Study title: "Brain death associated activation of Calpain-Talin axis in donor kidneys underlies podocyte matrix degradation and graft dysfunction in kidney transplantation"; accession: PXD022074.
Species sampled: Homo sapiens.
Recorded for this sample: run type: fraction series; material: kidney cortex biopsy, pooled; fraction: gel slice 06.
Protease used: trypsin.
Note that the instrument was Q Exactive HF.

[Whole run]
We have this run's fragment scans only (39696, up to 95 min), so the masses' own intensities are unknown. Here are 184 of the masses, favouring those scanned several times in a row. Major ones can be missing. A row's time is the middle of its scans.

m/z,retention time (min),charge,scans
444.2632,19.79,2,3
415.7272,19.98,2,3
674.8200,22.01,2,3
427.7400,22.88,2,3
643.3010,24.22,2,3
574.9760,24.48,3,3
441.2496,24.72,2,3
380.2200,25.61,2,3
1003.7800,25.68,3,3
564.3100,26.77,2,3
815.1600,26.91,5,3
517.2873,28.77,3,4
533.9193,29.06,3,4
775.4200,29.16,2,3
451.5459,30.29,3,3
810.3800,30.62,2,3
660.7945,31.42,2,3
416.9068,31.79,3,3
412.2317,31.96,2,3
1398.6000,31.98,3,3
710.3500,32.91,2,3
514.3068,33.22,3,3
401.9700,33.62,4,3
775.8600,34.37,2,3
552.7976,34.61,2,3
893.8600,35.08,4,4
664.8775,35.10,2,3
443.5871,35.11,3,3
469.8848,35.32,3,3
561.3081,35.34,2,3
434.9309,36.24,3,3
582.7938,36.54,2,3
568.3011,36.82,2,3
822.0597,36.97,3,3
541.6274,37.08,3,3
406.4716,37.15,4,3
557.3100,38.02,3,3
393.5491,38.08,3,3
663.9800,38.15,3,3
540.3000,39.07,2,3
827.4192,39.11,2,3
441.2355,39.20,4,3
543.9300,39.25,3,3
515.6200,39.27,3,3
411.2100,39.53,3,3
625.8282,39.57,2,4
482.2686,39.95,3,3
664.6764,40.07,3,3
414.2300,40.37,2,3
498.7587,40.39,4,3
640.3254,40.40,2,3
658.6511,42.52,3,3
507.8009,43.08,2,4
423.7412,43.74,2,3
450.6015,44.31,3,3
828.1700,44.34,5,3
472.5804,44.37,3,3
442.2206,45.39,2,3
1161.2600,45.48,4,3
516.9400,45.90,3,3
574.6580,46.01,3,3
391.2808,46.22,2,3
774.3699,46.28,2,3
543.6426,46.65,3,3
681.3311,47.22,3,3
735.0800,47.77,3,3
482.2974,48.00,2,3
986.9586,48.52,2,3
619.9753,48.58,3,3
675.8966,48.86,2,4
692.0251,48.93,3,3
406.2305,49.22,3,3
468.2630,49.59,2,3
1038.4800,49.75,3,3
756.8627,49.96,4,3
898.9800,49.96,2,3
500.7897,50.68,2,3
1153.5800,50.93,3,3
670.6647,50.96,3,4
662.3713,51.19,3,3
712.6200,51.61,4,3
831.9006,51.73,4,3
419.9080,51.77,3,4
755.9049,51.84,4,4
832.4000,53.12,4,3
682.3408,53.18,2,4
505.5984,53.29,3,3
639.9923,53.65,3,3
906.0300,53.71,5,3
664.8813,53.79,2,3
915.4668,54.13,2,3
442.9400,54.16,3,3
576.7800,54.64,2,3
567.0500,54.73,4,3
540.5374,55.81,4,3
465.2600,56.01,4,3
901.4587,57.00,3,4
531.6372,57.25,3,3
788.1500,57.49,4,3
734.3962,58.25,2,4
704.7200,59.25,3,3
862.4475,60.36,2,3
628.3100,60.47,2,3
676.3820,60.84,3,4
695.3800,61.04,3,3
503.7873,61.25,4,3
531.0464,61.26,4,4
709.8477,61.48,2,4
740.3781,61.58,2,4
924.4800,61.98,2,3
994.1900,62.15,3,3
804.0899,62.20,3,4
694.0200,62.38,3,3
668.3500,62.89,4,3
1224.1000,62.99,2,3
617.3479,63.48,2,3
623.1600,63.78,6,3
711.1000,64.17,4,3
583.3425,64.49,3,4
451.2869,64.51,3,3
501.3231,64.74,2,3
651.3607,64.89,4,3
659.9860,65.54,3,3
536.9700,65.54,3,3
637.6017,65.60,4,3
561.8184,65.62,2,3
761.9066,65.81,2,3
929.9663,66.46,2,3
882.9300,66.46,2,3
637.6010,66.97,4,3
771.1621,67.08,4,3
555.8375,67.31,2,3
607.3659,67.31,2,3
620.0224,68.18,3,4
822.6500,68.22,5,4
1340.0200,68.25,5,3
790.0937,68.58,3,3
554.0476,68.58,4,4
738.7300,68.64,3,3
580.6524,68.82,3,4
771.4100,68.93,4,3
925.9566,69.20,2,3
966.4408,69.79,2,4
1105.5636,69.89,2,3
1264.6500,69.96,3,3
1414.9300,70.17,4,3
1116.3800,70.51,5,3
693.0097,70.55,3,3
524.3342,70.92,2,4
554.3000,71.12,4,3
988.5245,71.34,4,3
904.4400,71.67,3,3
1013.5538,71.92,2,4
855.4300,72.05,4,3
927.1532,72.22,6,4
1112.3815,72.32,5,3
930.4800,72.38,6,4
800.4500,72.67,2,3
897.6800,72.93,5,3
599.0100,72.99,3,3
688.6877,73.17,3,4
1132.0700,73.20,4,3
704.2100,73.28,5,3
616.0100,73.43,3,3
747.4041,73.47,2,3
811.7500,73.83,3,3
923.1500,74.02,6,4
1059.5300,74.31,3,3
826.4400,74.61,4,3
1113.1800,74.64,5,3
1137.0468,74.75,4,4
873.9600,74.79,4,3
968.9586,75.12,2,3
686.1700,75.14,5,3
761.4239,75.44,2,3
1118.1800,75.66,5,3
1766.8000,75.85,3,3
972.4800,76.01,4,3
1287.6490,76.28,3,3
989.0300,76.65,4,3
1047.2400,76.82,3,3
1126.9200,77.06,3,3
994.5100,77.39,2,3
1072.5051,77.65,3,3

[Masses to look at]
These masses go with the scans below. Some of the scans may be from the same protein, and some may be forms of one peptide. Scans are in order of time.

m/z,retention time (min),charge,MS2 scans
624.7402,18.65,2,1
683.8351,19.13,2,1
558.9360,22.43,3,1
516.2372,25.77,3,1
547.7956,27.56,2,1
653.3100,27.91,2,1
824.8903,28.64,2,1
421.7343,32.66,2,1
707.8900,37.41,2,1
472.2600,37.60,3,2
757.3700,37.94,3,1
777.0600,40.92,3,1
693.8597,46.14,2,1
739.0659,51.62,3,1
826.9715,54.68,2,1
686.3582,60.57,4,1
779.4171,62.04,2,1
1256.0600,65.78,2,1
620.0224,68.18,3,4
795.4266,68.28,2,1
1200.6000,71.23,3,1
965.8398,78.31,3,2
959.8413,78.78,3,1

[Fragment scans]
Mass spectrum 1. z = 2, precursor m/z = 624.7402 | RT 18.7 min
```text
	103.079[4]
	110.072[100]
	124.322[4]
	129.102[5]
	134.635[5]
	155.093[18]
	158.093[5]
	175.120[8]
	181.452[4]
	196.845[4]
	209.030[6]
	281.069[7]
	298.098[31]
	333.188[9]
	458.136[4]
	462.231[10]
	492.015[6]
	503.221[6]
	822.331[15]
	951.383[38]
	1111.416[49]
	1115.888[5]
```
Putative peptide: HC[Carbamidomethyl]EC[Carbamidomethyl]AEEGTR, probability 99%
Peaks accounted for: 175.120: y1, 333.188: y3, 462.231: y4, 951.383: y8, 1111.416: y9, 298.098: b2, 158.093: y1-NH3, 110.072: imm(H)

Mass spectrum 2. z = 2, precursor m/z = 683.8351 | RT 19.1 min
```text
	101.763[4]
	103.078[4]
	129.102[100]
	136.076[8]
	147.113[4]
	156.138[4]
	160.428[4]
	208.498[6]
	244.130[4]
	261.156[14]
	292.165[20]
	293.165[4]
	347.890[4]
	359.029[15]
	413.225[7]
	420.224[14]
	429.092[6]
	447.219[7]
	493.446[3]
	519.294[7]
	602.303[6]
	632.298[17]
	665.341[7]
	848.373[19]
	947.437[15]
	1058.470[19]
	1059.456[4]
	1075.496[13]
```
Putative peptide: YKQVTN[Deamidated]GQGENK, probability 98%
Peaks accounted for: 147.113: y1, 261.156: y2, 447.219: y4, 632.298: y6, 848.373: y8, 947.437: y9, 1075.496: y10, 602.303: y11 2+, 292.165: b2, 420.224: b3, 519.294: b4, 129.102: y1-H2O, 244.130: y2-NH3, 1058.470: y10-NH3, 136.076: imm(Y)

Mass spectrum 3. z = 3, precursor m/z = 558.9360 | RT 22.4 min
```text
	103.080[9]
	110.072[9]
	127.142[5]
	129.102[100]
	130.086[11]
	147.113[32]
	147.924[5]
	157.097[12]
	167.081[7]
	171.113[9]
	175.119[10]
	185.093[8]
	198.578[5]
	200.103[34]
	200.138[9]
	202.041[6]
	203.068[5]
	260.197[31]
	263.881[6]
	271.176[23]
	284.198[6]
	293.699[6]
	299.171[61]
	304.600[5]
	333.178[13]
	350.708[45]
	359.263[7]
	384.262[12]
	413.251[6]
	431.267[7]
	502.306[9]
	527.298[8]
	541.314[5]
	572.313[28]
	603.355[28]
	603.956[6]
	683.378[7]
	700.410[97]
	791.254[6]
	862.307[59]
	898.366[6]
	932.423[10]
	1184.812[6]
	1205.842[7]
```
Putative peptide: AKDDDDSDIPTAQRK, probability 99%
Peaks accounted for: 147.113: y1, 431.267: y3, 502.306: y4, 603.355: y5, 700.410: y6, 350.708: y6 2+, 200.138: b2, 862.307: b8, 129.102: y1-H2O, 130.086: y1-NH3, 683.378: y6-NH3

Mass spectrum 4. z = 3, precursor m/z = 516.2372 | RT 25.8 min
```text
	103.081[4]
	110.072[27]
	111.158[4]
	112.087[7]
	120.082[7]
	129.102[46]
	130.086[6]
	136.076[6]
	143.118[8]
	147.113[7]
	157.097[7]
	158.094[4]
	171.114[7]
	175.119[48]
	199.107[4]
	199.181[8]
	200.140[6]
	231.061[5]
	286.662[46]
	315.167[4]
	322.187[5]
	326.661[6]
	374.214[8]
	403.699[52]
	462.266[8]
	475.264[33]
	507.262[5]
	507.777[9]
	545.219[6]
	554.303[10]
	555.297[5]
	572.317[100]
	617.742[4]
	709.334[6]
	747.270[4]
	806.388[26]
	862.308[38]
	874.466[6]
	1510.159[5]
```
Compared with scan 3, this peptide measures about 128.10 Da lighter. Shared peaks include that scan's b2 and b8. Moved by the same mass, divided by the ion's charge: that scan's y4 to 374.214 (y3 here), y5 to 475.264 (y4 here), y6 to 572.317 (y5 here), y6 2+ to 286.662 (y5 2+ here).
Putative peptide: AKDDDDSDIPTAQR, probability 99%
Peaks accounted for: 175.119: y1, 374.214: y3, 475.264: y4, 572.317: y5, 286.662: y5 2+, 200.140: b2, 315.167: b3, 545.219: b5, 862.308: b8, 158.094: y1-NH3, 554.303: y5-H2O, 171.114: int(PT-CO), 199.107: int(PT), 231.061: int(DD), 112.087: imm(R-NH3)

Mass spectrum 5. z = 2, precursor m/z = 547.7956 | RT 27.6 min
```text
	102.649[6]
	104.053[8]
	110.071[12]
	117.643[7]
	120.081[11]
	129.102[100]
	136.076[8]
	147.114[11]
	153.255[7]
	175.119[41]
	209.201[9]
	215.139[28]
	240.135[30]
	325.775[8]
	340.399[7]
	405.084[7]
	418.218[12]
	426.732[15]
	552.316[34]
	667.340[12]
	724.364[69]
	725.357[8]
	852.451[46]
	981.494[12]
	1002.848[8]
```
Putative peptide: LEKGDYTIR, probability 99%
Peaks accounted for: 175.119: y1, 552.316: y4, 667.340: y5, 724.364: y6, 852.451: y7, 426.732: y7 2+, 981.494: y8, 418.218: y7-NH3 2+, 215.139: a2, 136.076: imm(Y)

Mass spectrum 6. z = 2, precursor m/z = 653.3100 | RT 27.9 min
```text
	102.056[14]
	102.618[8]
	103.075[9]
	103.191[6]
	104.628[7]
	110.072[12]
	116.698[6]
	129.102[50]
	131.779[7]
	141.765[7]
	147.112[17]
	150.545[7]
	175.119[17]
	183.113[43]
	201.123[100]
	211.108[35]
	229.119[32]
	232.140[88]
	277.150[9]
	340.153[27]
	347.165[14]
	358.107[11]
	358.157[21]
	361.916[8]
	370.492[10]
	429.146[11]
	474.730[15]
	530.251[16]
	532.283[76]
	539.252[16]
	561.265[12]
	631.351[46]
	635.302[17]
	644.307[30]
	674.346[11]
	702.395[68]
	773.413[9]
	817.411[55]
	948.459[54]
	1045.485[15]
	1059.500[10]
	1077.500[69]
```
Putative peptide: EVEMDAVGKDGR, probability 99%
Peaks accounted for: 175.119: y1, 232.140: y2, 347.165: y3, 532.283: y5, 631.351: y6, 702.395: y7, 817.411: y8, 948.459: y9, 474.730: y9 2+, 1077.500: y10, 539.252: y10 2+, 229.119: b2, 358.157: b3, 1059.500: y10-H2O, 530.251: y10-H2O 2+, 211.108: b2-H2O, 340.153: b3-H2O, 102.056: a1, 201.123: a2, 644.307: parent-H2O 2+

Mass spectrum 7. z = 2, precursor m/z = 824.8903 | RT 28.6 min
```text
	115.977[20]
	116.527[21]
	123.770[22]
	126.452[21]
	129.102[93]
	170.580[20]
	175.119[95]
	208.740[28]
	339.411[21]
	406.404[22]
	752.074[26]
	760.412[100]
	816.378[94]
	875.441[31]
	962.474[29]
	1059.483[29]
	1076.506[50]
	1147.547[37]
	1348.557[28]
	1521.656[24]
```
Putative peptide: KGDSNANSDVC[Carbamidomethyl]AAALR, probability 90%
Peaks accounted for: 175.119: y1, 760.412: y7, 875.441: y8, 962.474: y9, 1076.506: y10, 1147.547: y11, 1059.483: y10-NH3, 816.378: parent-NH3 2+

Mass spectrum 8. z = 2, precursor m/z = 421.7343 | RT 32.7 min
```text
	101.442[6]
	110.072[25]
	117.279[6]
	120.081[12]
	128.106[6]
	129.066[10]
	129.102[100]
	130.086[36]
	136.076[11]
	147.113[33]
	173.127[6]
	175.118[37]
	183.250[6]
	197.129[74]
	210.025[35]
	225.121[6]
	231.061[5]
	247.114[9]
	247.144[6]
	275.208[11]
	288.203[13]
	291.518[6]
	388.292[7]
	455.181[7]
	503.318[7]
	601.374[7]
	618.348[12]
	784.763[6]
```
Putative peptide: [Gln->pyro-Glu]-QIDDLKK, probability 99%
Peaks accounted for: 147.113: y1, 275.208: y2, 388.292: y3, 503.318: y4, 618.348: y5, 225.121: b2, 455.181: b4, 129.102: y1-H2O, 130.086: y1-NH3, 197.129: a2

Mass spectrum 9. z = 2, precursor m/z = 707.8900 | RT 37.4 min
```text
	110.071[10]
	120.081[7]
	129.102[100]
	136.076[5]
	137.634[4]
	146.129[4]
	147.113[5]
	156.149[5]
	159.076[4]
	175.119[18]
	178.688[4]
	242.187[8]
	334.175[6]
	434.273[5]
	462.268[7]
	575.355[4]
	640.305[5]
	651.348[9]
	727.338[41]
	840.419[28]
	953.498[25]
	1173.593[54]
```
Putative peptide: LKGYLISGSSYAR, probability 99%
Peaks accounted for: 175.119: y1, 640.305: y6, 727.338: y7, 840.419: y8, 953.498: y9, 1173.593: y11, 651.348: y12 2+, 242.187: b2, 462.268: b4, 575.355: b5, 434.273: a4, 334.175: int(GYL), 136.076: imm(Y)

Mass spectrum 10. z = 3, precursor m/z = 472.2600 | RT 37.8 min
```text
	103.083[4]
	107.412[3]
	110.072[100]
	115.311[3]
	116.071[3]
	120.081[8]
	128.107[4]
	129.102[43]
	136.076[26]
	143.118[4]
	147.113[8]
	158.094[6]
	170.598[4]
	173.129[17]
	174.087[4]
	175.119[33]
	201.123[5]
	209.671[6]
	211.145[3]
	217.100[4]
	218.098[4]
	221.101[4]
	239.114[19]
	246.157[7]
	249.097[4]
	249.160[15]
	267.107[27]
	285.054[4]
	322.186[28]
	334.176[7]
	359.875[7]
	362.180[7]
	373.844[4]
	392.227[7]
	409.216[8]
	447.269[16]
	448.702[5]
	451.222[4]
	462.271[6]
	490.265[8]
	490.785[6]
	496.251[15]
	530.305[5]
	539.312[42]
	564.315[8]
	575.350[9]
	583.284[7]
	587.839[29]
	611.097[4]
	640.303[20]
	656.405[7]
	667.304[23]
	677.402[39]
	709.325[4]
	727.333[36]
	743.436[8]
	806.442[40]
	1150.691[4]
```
Same neutral mass as scan 9, in a different charge state and at about the same time. Shared peaks include that scan's b4, b5, y1, y6 and y7.
Putative peptide: LKGYLISGSSYAR, probability 99%
Peaks accounted for: 175.119: y1, 246.157: y2, 409.216: y3, 496.251: y4, 583.284: y5, 640.303: y6, 727.333: y7, 462.271: b4, 575.350: b5, 158.094: y1-NH3, 709.325: y7-H2O, 334.176: int(GYL), 136.076: imm(Y)

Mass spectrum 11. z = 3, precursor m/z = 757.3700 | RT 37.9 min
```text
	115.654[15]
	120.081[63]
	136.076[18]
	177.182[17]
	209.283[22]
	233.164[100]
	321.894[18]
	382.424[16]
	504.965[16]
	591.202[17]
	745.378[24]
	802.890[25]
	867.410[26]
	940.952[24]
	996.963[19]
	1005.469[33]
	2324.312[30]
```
Putative peptide: FIEFEDSQEQEKKDLQTR, probability 90%
Peaks accounted for: 745.378: y12 2+, 802.890: y13 2+, 867.410: y14 2+, 940.952: y15 2+, 1005.469: y16 2+, 233.164: a2, 120.081: imm(F)

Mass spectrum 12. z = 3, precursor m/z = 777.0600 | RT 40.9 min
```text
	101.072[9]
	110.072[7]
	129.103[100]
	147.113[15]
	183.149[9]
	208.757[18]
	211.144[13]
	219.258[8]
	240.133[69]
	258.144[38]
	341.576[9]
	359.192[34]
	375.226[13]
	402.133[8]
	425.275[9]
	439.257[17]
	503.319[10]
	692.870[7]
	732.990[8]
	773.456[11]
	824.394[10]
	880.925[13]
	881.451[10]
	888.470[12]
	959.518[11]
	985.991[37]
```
Putative peptide: EKTPLIDLC[Carbamidomethyl]DGQADQAAKVEK, probability 99%
Peaks accounted for: 147.113: y1, 375.226: y3, 503.319: y4, 773.456: y7, 888.470: y8, 959.518: y9, 824.394: y15 2+, 880.925: y16 2+, 985.991: y18 2+, 258.144: b2, 359.192: b3, 129.103: y1-H2O, 240.133: b2-H2O, 183.149: int(PL-CO), 211.144: int(PL), 425.275: int(TPLI), 439.257: int(PLID), 101.072: imm(Q)

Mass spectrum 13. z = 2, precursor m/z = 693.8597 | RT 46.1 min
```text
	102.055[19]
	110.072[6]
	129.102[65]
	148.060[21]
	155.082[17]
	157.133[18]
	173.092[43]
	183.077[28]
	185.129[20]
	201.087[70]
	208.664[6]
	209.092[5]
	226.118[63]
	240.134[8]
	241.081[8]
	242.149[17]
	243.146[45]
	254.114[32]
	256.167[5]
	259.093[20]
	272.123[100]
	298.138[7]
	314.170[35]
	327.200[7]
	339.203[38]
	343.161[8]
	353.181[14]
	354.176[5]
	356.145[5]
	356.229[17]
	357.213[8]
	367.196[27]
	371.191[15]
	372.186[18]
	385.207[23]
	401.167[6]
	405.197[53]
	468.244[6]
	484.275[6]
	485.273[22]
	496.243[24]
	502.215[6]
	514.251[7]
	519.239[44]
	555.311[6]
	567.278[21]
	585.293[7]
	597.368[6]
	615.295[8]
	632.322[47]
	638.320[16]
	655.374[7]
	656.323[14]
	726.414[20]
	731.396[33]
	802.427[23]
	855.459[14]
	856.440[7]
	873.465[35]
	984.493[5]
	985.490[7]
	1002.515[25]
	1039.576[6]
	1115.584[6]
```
Putative peptide: EAALEAAVLNKEE, probability 99%
Peaks accounted for: 148.060: y1, 405.197: y3, 519.239: y4, 632.322: y5, 731.396: y6, 802.427: y7, 873.465: y8, 1002.515: y9, 1115.584: y10, 201.087: b2, 272.123: b3, 385.207: b4, 514.251: b5, 656.323: b7, 259.093: y2-H2O, 502.215: y4-NH3, 615.295: y5-NH3, 855.459: y8-H2O, 856.440: y8-NH3, 984.493: y9-H2O, 985.490: y9-NH3, 183.077: b2-H2O, 254.114: b3-H2O, 367.196: b4-H2O, 496.243: b5-H2O, 567.278: b6-H2O, 102.055: a1, 173.092: a2, 357.213: a4, 157.133: int(AL-CO), 185.129: int(AL), 242.149: int(AAV), 243.146: int(NK), 256.167: int(AAL), 314.170: int(ALE), 327.200: int(VLN), 354.176: int(NKE-H2O), 356.229: int(LNK), 371.191: int(EAAV), 372.186: int(NKE), 485.273: int(LNKE)

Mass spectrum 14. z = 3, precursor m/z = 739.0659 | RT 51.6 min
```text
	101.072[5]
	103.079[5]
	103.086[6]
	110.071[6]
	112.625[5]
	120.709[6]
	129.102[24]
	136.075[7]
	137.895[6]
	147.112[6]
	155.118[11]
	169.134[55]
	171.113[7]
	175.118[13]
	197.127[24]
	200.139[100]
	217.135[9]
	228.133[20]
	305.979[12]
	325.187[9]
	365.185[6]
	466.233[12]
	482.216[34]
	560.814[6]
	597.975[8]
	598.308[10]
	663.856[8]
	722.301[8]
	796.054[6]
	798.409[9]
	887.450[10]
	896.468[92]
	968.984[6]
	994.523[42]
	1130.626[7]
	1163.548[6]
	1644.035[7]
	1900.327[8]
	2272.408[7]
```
Putative peptide: NLPVPVYLRPLDEKDTSMK, probability 90%
Peaks accounted for: 147.112: y1, 365.185: y3, 466.233: y4, 1163.548: y10, 798.409: y13 2+, 896.468: y15 2+, 994.523: y17 2+, 228.133: b2, 325.187: b3, 129.102: y1-H2O, 200.139: a2, 169.134: int(PV-CO), 197.127: int(PV), 136.075: imm(Y)

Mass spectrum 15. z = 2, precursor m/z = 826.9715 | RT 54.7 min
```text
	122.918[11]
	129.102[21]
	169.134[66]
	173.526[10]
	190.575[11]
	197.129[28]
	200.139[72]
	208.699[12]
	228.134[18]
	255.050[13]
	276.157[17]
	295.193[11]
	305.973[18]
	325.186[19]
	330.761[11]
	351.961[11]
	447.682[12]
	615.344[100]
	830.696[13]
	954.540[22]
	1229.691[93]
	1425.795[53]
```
Against scan 14, the neutral mass is about 562.25 Da lighter. Recurring here: scan 14's b2 and b3. Moved by the same mass, divided by the ion's charge: scan 14's y15 2+ to 615.344 (y10 2+ here).
Putative peptide: NLPVPVYLRPLDEK, probability 90%
Peaks accounted for: 276.157: y2, 1229.691: y10, 615.344: y10 2+, 1425.795: y12, 228.134: b2, 325.186: b3, 129.102: y1-H2O, 200.139: a2, 169.134: int(PV-CO), 197.129: int(PV)

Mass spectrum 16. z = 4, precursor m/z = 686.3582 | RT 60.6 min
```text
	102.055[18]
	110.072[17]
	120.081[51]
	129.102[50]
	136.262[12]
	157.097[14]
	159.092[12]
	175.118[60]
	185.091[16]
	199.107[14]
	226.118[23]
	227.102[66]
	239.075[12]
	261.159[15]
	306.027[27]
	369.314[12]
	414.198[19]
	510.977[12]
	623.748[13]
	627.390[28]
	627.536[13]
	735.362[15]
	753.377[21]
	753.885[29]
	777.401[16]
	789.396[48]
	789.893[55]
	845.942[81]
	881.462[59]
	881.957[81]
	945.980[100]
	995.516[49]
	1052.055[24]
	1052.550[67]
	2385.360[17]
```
Putative peptide: SPQTPELVEALAFREWTC[Carbamidomethyl]PNLKR, probability 99%
Peaks accounted for: 175.118: y1, 627.390: y5, 753.885: y11 2+, 789.396: y12 2+, 845.942: y13 2+, 881.462: y14 2+, 945.980: y15 2+, 995.516: y16 2+, 1052.055: y17 2+, 185.091: b2, 414.198: b4, 753.377: b7, 735.362: b7-H2O, 157.097: a2, 199.107: int(TP), 226.118: int(PQ), 227.102: int(PE), 102.055: imm(E), 120.081: imm(F), 159.092: imm(W), 789.893: y12 2+ isotope, 881.957: y14 2+ isotope

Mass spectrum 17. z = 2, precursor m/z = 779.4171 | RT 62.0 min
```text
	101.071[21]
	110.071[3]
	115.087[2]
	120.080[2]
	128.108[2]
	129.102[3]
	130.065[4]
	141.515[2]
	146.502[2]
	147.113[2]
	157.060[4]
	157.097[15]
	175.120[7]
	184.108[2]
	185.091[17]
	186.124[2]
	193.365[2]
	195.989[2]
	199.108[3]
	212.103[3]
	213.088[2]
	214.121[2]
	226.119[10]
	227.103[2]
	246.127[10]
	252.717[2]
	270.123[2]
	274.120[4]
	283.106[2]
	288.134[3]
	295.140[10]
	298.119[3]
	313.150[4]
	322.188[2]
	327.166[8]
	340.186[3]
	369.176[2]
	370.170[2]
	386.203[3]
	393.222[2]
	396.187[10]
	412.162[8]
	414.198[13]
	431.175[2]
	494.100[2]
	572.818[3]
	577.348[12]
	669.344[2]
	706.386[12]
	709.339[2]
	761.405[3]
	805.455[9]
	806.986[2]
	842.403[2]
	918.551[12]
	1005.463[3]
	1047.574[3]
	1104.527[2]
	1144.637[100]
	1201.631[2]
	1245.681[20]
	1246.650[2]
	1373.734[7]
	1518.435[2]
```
Relative to scan 16, this peptide measures about 1184.58 Da lighter. Recurring here: scan 16's b2, b4 and y1.
Putative peptide: SPQTPELVEALAFR, probability 99%
Peaks accounted for: 175.120: y1, 322.188: y2, 393.222: y3, 577.348: y5, 706.386: y6, 805.455: y7, 918.551: y8, 1047.574: y9, 1144.637: y10, 572.818: y10 2+, 1245.681: y11, 1373.734: y12, 185.091: b2, 313.150: b3, 414.198: b4, 295.140: b3-H2O, 396.187: b4-H2O, 157.097: a2, 386.203: a4, 199.108: int(TP), 226.119: int(PQ), 227.103: int(PE), 327.166: int(PQT), 340.186: int(PEL), 101.071: imm(Q), 120.080: imm(F)

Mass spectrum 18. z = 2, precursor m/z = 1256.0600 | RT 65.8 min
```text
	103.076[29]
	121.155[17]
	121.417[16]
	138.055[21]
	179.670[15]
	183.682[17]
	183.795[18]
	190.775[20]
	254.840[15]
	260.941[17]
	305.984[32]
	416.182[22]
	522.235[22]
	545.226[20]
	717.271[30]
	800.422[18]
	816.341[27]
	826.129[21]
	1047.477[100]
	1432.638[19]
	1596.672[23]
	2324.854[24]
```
Putative peptide: [Acetyl]-MELEDGVVYQEEPGGSGAVMSER, probability 90%
Peaks accounted for: 522.235: y4, 1047.477: y11, 1596.672: y15, 416.182: b3, 545.226: b4, 717.271: b6, 816.341: b7

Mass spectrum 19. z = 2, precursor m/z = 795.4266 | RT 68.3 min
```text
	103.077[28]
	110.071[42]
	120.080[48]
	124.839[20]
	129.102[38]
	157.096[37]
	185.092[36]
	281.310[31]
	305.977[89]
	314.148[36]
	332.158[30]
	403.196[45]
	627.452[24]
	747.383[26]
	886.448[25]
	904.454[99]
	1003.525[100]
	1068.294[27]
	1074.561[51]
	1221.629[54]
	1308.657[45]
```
Putative peptide: IAPSFAVESIEDALK, probability 90%
Peaks accounted for: 904.454: y8, 1003.525: y9, 1074.561: y10, 1221.629: y11, 1308.657: y12, 129.102: y1-H2O, 886.448: y8-H2O, 157.096: int(PS-CO), 185.092: int(PS), 314.148: int(PSF-H2O), 332.158: int(PSF), 403.196: int(APSF), 120.080: imm(F)

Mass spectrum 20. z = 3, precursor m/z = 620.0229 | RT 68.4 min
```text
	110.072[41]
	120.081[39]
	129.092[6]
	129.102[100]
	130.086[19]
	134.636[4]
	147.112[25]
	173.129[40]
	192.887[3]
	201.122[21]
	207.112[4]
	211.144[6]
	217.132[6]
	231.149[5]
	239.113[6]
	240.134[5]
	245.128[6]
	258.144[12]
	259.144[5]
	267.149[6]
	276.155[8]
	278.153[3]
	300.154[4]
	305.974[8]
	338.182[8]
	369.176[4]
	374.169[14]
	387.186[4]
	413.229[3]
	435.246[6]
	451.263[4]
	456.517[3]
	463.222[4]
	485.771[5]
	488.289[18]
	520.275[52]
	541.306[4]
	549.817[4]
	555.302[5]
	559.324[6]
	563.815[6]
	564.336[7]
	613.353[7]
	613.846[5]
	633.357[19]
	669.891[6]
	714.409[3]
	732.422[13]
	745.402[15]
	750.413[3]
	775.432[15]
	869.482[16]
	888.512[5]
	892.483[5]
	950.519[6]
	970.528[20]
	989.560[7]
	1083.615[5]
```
Putative peptide: KFSLDALITHVLPFEK, probability 99%
Peaks accounted for: 147.112: y1, 276.155: y2, 520.275: y4, 633.357: y5, 732.422: y6, 869.482: y7, 435.246: y7 2+, 970.528: y8, 485.771: y8 2+, 1083.615: y9, 775.432: b7, 888.512: b8, 989.560: b9, 563.815: b10 2+, 613.353: b11 2+, 669.891: b12 2+, 129.102: y1-H2O, 130.086: y1-NH3, 258.144: y2-H2O, 714.409: y6-H2O, 259.144: b2-NH3, 555.302: b10-NH3 2+, 173.129: int(SL-CO), 201.122: int(SL), 211.144: int(LP), 217.132: int(PF-CO), 239.113: int(TH), 245.128: int(PF), 300.154: int(LDA), 338.182: int(THV), 374.169: int(PFE), 387.186: int(SLDA), 451.263: int(ITHV), 110.072: imm(H), 120.081: imm(F)

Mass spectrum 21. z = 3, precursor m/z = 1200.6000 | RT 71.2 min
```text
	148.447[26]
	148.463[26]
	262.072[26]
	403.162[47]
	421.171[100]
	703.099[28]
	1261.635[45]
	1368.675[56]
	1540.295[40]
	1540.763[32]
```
Putative peptide: EYQVETIVDTLC[Carbamidomethyl]TNMLSDKEQLRDISSIGLK selected as M+1, probability 55%; EYQVETIVDTLC[Carbamidomethyl]TN[Deamidated]MLSDKEQLRDISSIGLK, probability 5%; something else, probability 40%
Deamidation and a 13C precursor both add about 1 Da.
Fragments explained for the leading candidate: 1261.635: y22 2+, 1368.675: y24 2+, 1540.295: y27 2+, 421.171: b3, 403.162: b3-H2O

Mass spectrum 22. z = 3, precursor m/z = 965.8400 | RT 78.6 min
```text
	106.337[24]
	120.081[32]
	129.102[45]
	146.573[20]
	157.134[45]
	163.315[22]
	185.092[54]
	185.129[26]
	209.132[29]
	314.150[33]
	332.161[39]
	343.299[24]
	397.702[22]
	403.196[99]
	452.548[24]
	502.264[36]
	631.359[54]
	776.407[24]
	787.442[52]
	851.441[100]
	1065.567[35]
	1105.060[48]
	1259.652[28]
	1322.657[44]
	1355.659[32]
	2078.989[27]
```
Putative peptide: IAPSFAVESIEDALKAADTIGYPVM[Oxidation]IR selected as M+2, probability 50%; IAPSFAVESIEDALKAADTIGYP[Oxidation]VMIR selected as M+2, probability 5%; something else, probability 45%
The site of the modification is ambiguous.
Fragments explained for the leading candidate: 631.359: y5, 851.441: y7, 1065.567: y9, 1322.657: y12, 185.129: b2, 787.442: y7-CH4SO, 157.134: a2, 314.150: int(PSF-H2O), 332.161: int(PSF), 403.196: int(APSF), 502.264: int(PSFAV), 120.081: imm(F)

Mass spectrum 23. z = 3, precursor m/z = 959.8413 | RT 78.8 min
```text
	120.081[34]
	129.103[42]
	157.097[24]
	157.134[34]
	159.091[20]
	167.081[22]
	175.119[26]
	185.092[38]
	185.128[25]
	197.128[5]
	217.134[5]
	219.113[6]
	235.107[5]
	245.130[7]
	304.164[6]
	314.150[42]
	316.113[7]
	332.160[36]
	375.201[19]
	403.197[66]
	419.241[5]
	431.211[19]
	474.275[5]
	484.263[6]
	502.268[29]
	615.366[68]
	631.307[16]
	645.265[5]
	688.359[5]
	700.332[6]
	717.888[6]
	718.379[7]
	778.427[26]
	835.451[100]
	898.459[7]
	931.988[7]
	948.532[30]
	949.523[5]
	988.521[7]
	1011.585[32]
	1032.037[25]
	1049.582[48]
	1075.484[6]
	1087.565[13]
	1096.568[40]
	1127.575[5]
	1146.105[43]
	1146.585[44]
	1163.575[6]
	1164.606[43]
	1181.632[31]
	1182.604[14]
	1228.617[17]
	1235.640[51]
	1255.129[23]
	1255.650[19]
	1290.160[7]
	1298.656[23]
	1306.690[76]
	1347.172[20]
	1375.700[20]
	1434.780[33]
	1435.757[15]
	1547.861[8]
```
Putative peptide: IAPSFAVESIEDALKAADTIGYPVMIR, probability 99%
Peaks accounted for: 175.119: y1, 419.241: y3, 615.366: y5, 778.427: y6, 835.451: y7, 948.532: y8, 1049.582: y9, 1164.606: y10, 1235.640: y11, 1306.690: y12, 1434.780: y13, 717.888: y13 2+, 1547.861: y14, 931.988: y17 2+, 988.521: y18 2+, 1032.037: y19 2+, 1096.568: y20 2+, 1146.105: y21 2+, 1181.632: y22 2+, 1298.656: y24 2+, 1347.172: y25 2+, 898.459: y25 3+, 185.128: b2, 1146.585: y10-H2O, 1087.565: y20-H2O 2+, 1290.160: y24-NH3 2+, 157.134: a2, 157.097: int(PS-CO), 167.081: int(PS-H2O), 185.092: int(PS), 197.128: int(PV), 219.113: int(FA), 235.107: int(SF), 245.130: int(MI), 314.150: int(PSF-H2O), 316.113: int(EDA), 332.160: int(PSF), 403.197: int(APSF), 502.268: int(PSFAV), 631.307: int(PSFAVE), 120.081: imm(F)

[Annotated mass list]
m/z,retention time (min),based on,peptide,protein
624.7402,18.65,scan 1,HC[Carbamidomethyl]EC[Carbamidomethyl]AEEGTR,CAND1
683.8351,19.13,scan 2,YKQVTN[Deamidated]GQGENK,SPAG9
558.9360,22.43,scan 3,AKDDDDSDIPTAQRK,SPAG9
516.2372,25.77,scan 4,AKDDDDSDIPTAQR,SPAG9
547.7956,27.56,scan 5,LEKGDYTIR,TPP2
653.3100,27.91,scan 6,EVEMDAVGKDGR,CPS1
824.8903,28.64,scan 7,KGDSNANSDVC[Carbamidomethyl]AAALR,PELP1
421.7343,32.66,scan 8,[Gln->pyro-Glu]-QIDDLKK,ATXN2
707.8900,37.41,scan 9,LKGYLISGSSYAR,CAND1
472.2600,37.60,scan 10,LKGYLISGSSYAR,CAND1
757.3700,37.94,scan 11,FIEFEDSQEQEKKDLQTR,SPAG9
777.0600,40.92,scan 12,EKTPLIDLC[Carbamidomethyl]DGQADQAAKVEK,FAM120A
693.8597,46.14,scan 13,EAALEAAVLNKEE,FAM120A
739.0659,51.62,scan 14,NLPVPVYLRPLDEKDTSMK,SPAG9
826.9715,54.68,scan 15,NLPVPVYLRPLDEK,SPAG9
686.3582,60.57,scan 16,SPQTPELVEALAFREWTC[Carbamidomethyl]PNLKR,FAM120A
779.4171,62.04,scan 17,SPQTPELVEALAFR,FAM120A
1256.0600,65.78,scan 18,[Acetyl]-MELEDGVVYQEEPGGSGAVMSER,SPAG9
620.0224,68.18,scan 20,KFSLDALITHVLPFEK,ADH1B (or a close relative)
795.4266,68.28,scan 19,IAPSFAVESIEDALK,CPS1
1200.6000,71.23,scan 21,EYQVETIVDTLC[Carbamidomethyl]TNMLSDKEQLRDISSIGLK selected as M+1 (uncertain),"CAND1, if the peptide is right"
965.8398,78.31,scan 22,IAPSFAVESIEDALKAADTIGYPVM[Oxidation]IR selected as M+2 (uncertain),"CPS1, if the peptide is right"
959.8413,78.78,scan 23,IAPSFAVESIEDALKAADTIGYPVMIR,CPS1

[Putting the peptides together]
- Scans 1, 9 and 10: 2 peptides of Cullin-associated NEDD8-dissociated protein 1 (CAND1, Q86VP6). These scans cover residues 939-948 and 970-982 of its 1230 residues. Scan 21 may belong here too.
- Scans 2, 3, 4, 11, 14, 15 and 18: 7 peptides of C-Jun-amino-terminal kinase-interacting protein 4 (SPAG9, O60271). These scans cover residues 1-23, 103-120, 487-501, 654-665 and 668-686 of its 1321 residues.
- Scans 6, 19 and 23: 3 peptides of Carbamoyl-phosphate synthase [ammonia], mitochondrial (CPS1, P31327). These scans cover residues 561-587 and 1175-1186 of its 1500 residues. Scan 22 may belong here too.
- Scans 12, 13, 16 and 17: 4 peptides of Constitutive coactivator of PPAR-gamma-like protein 1 (FAM120A, Q9NZB2). These scans cover residues 652-674, 817-837 and 1106-1118 of its 1118 residues.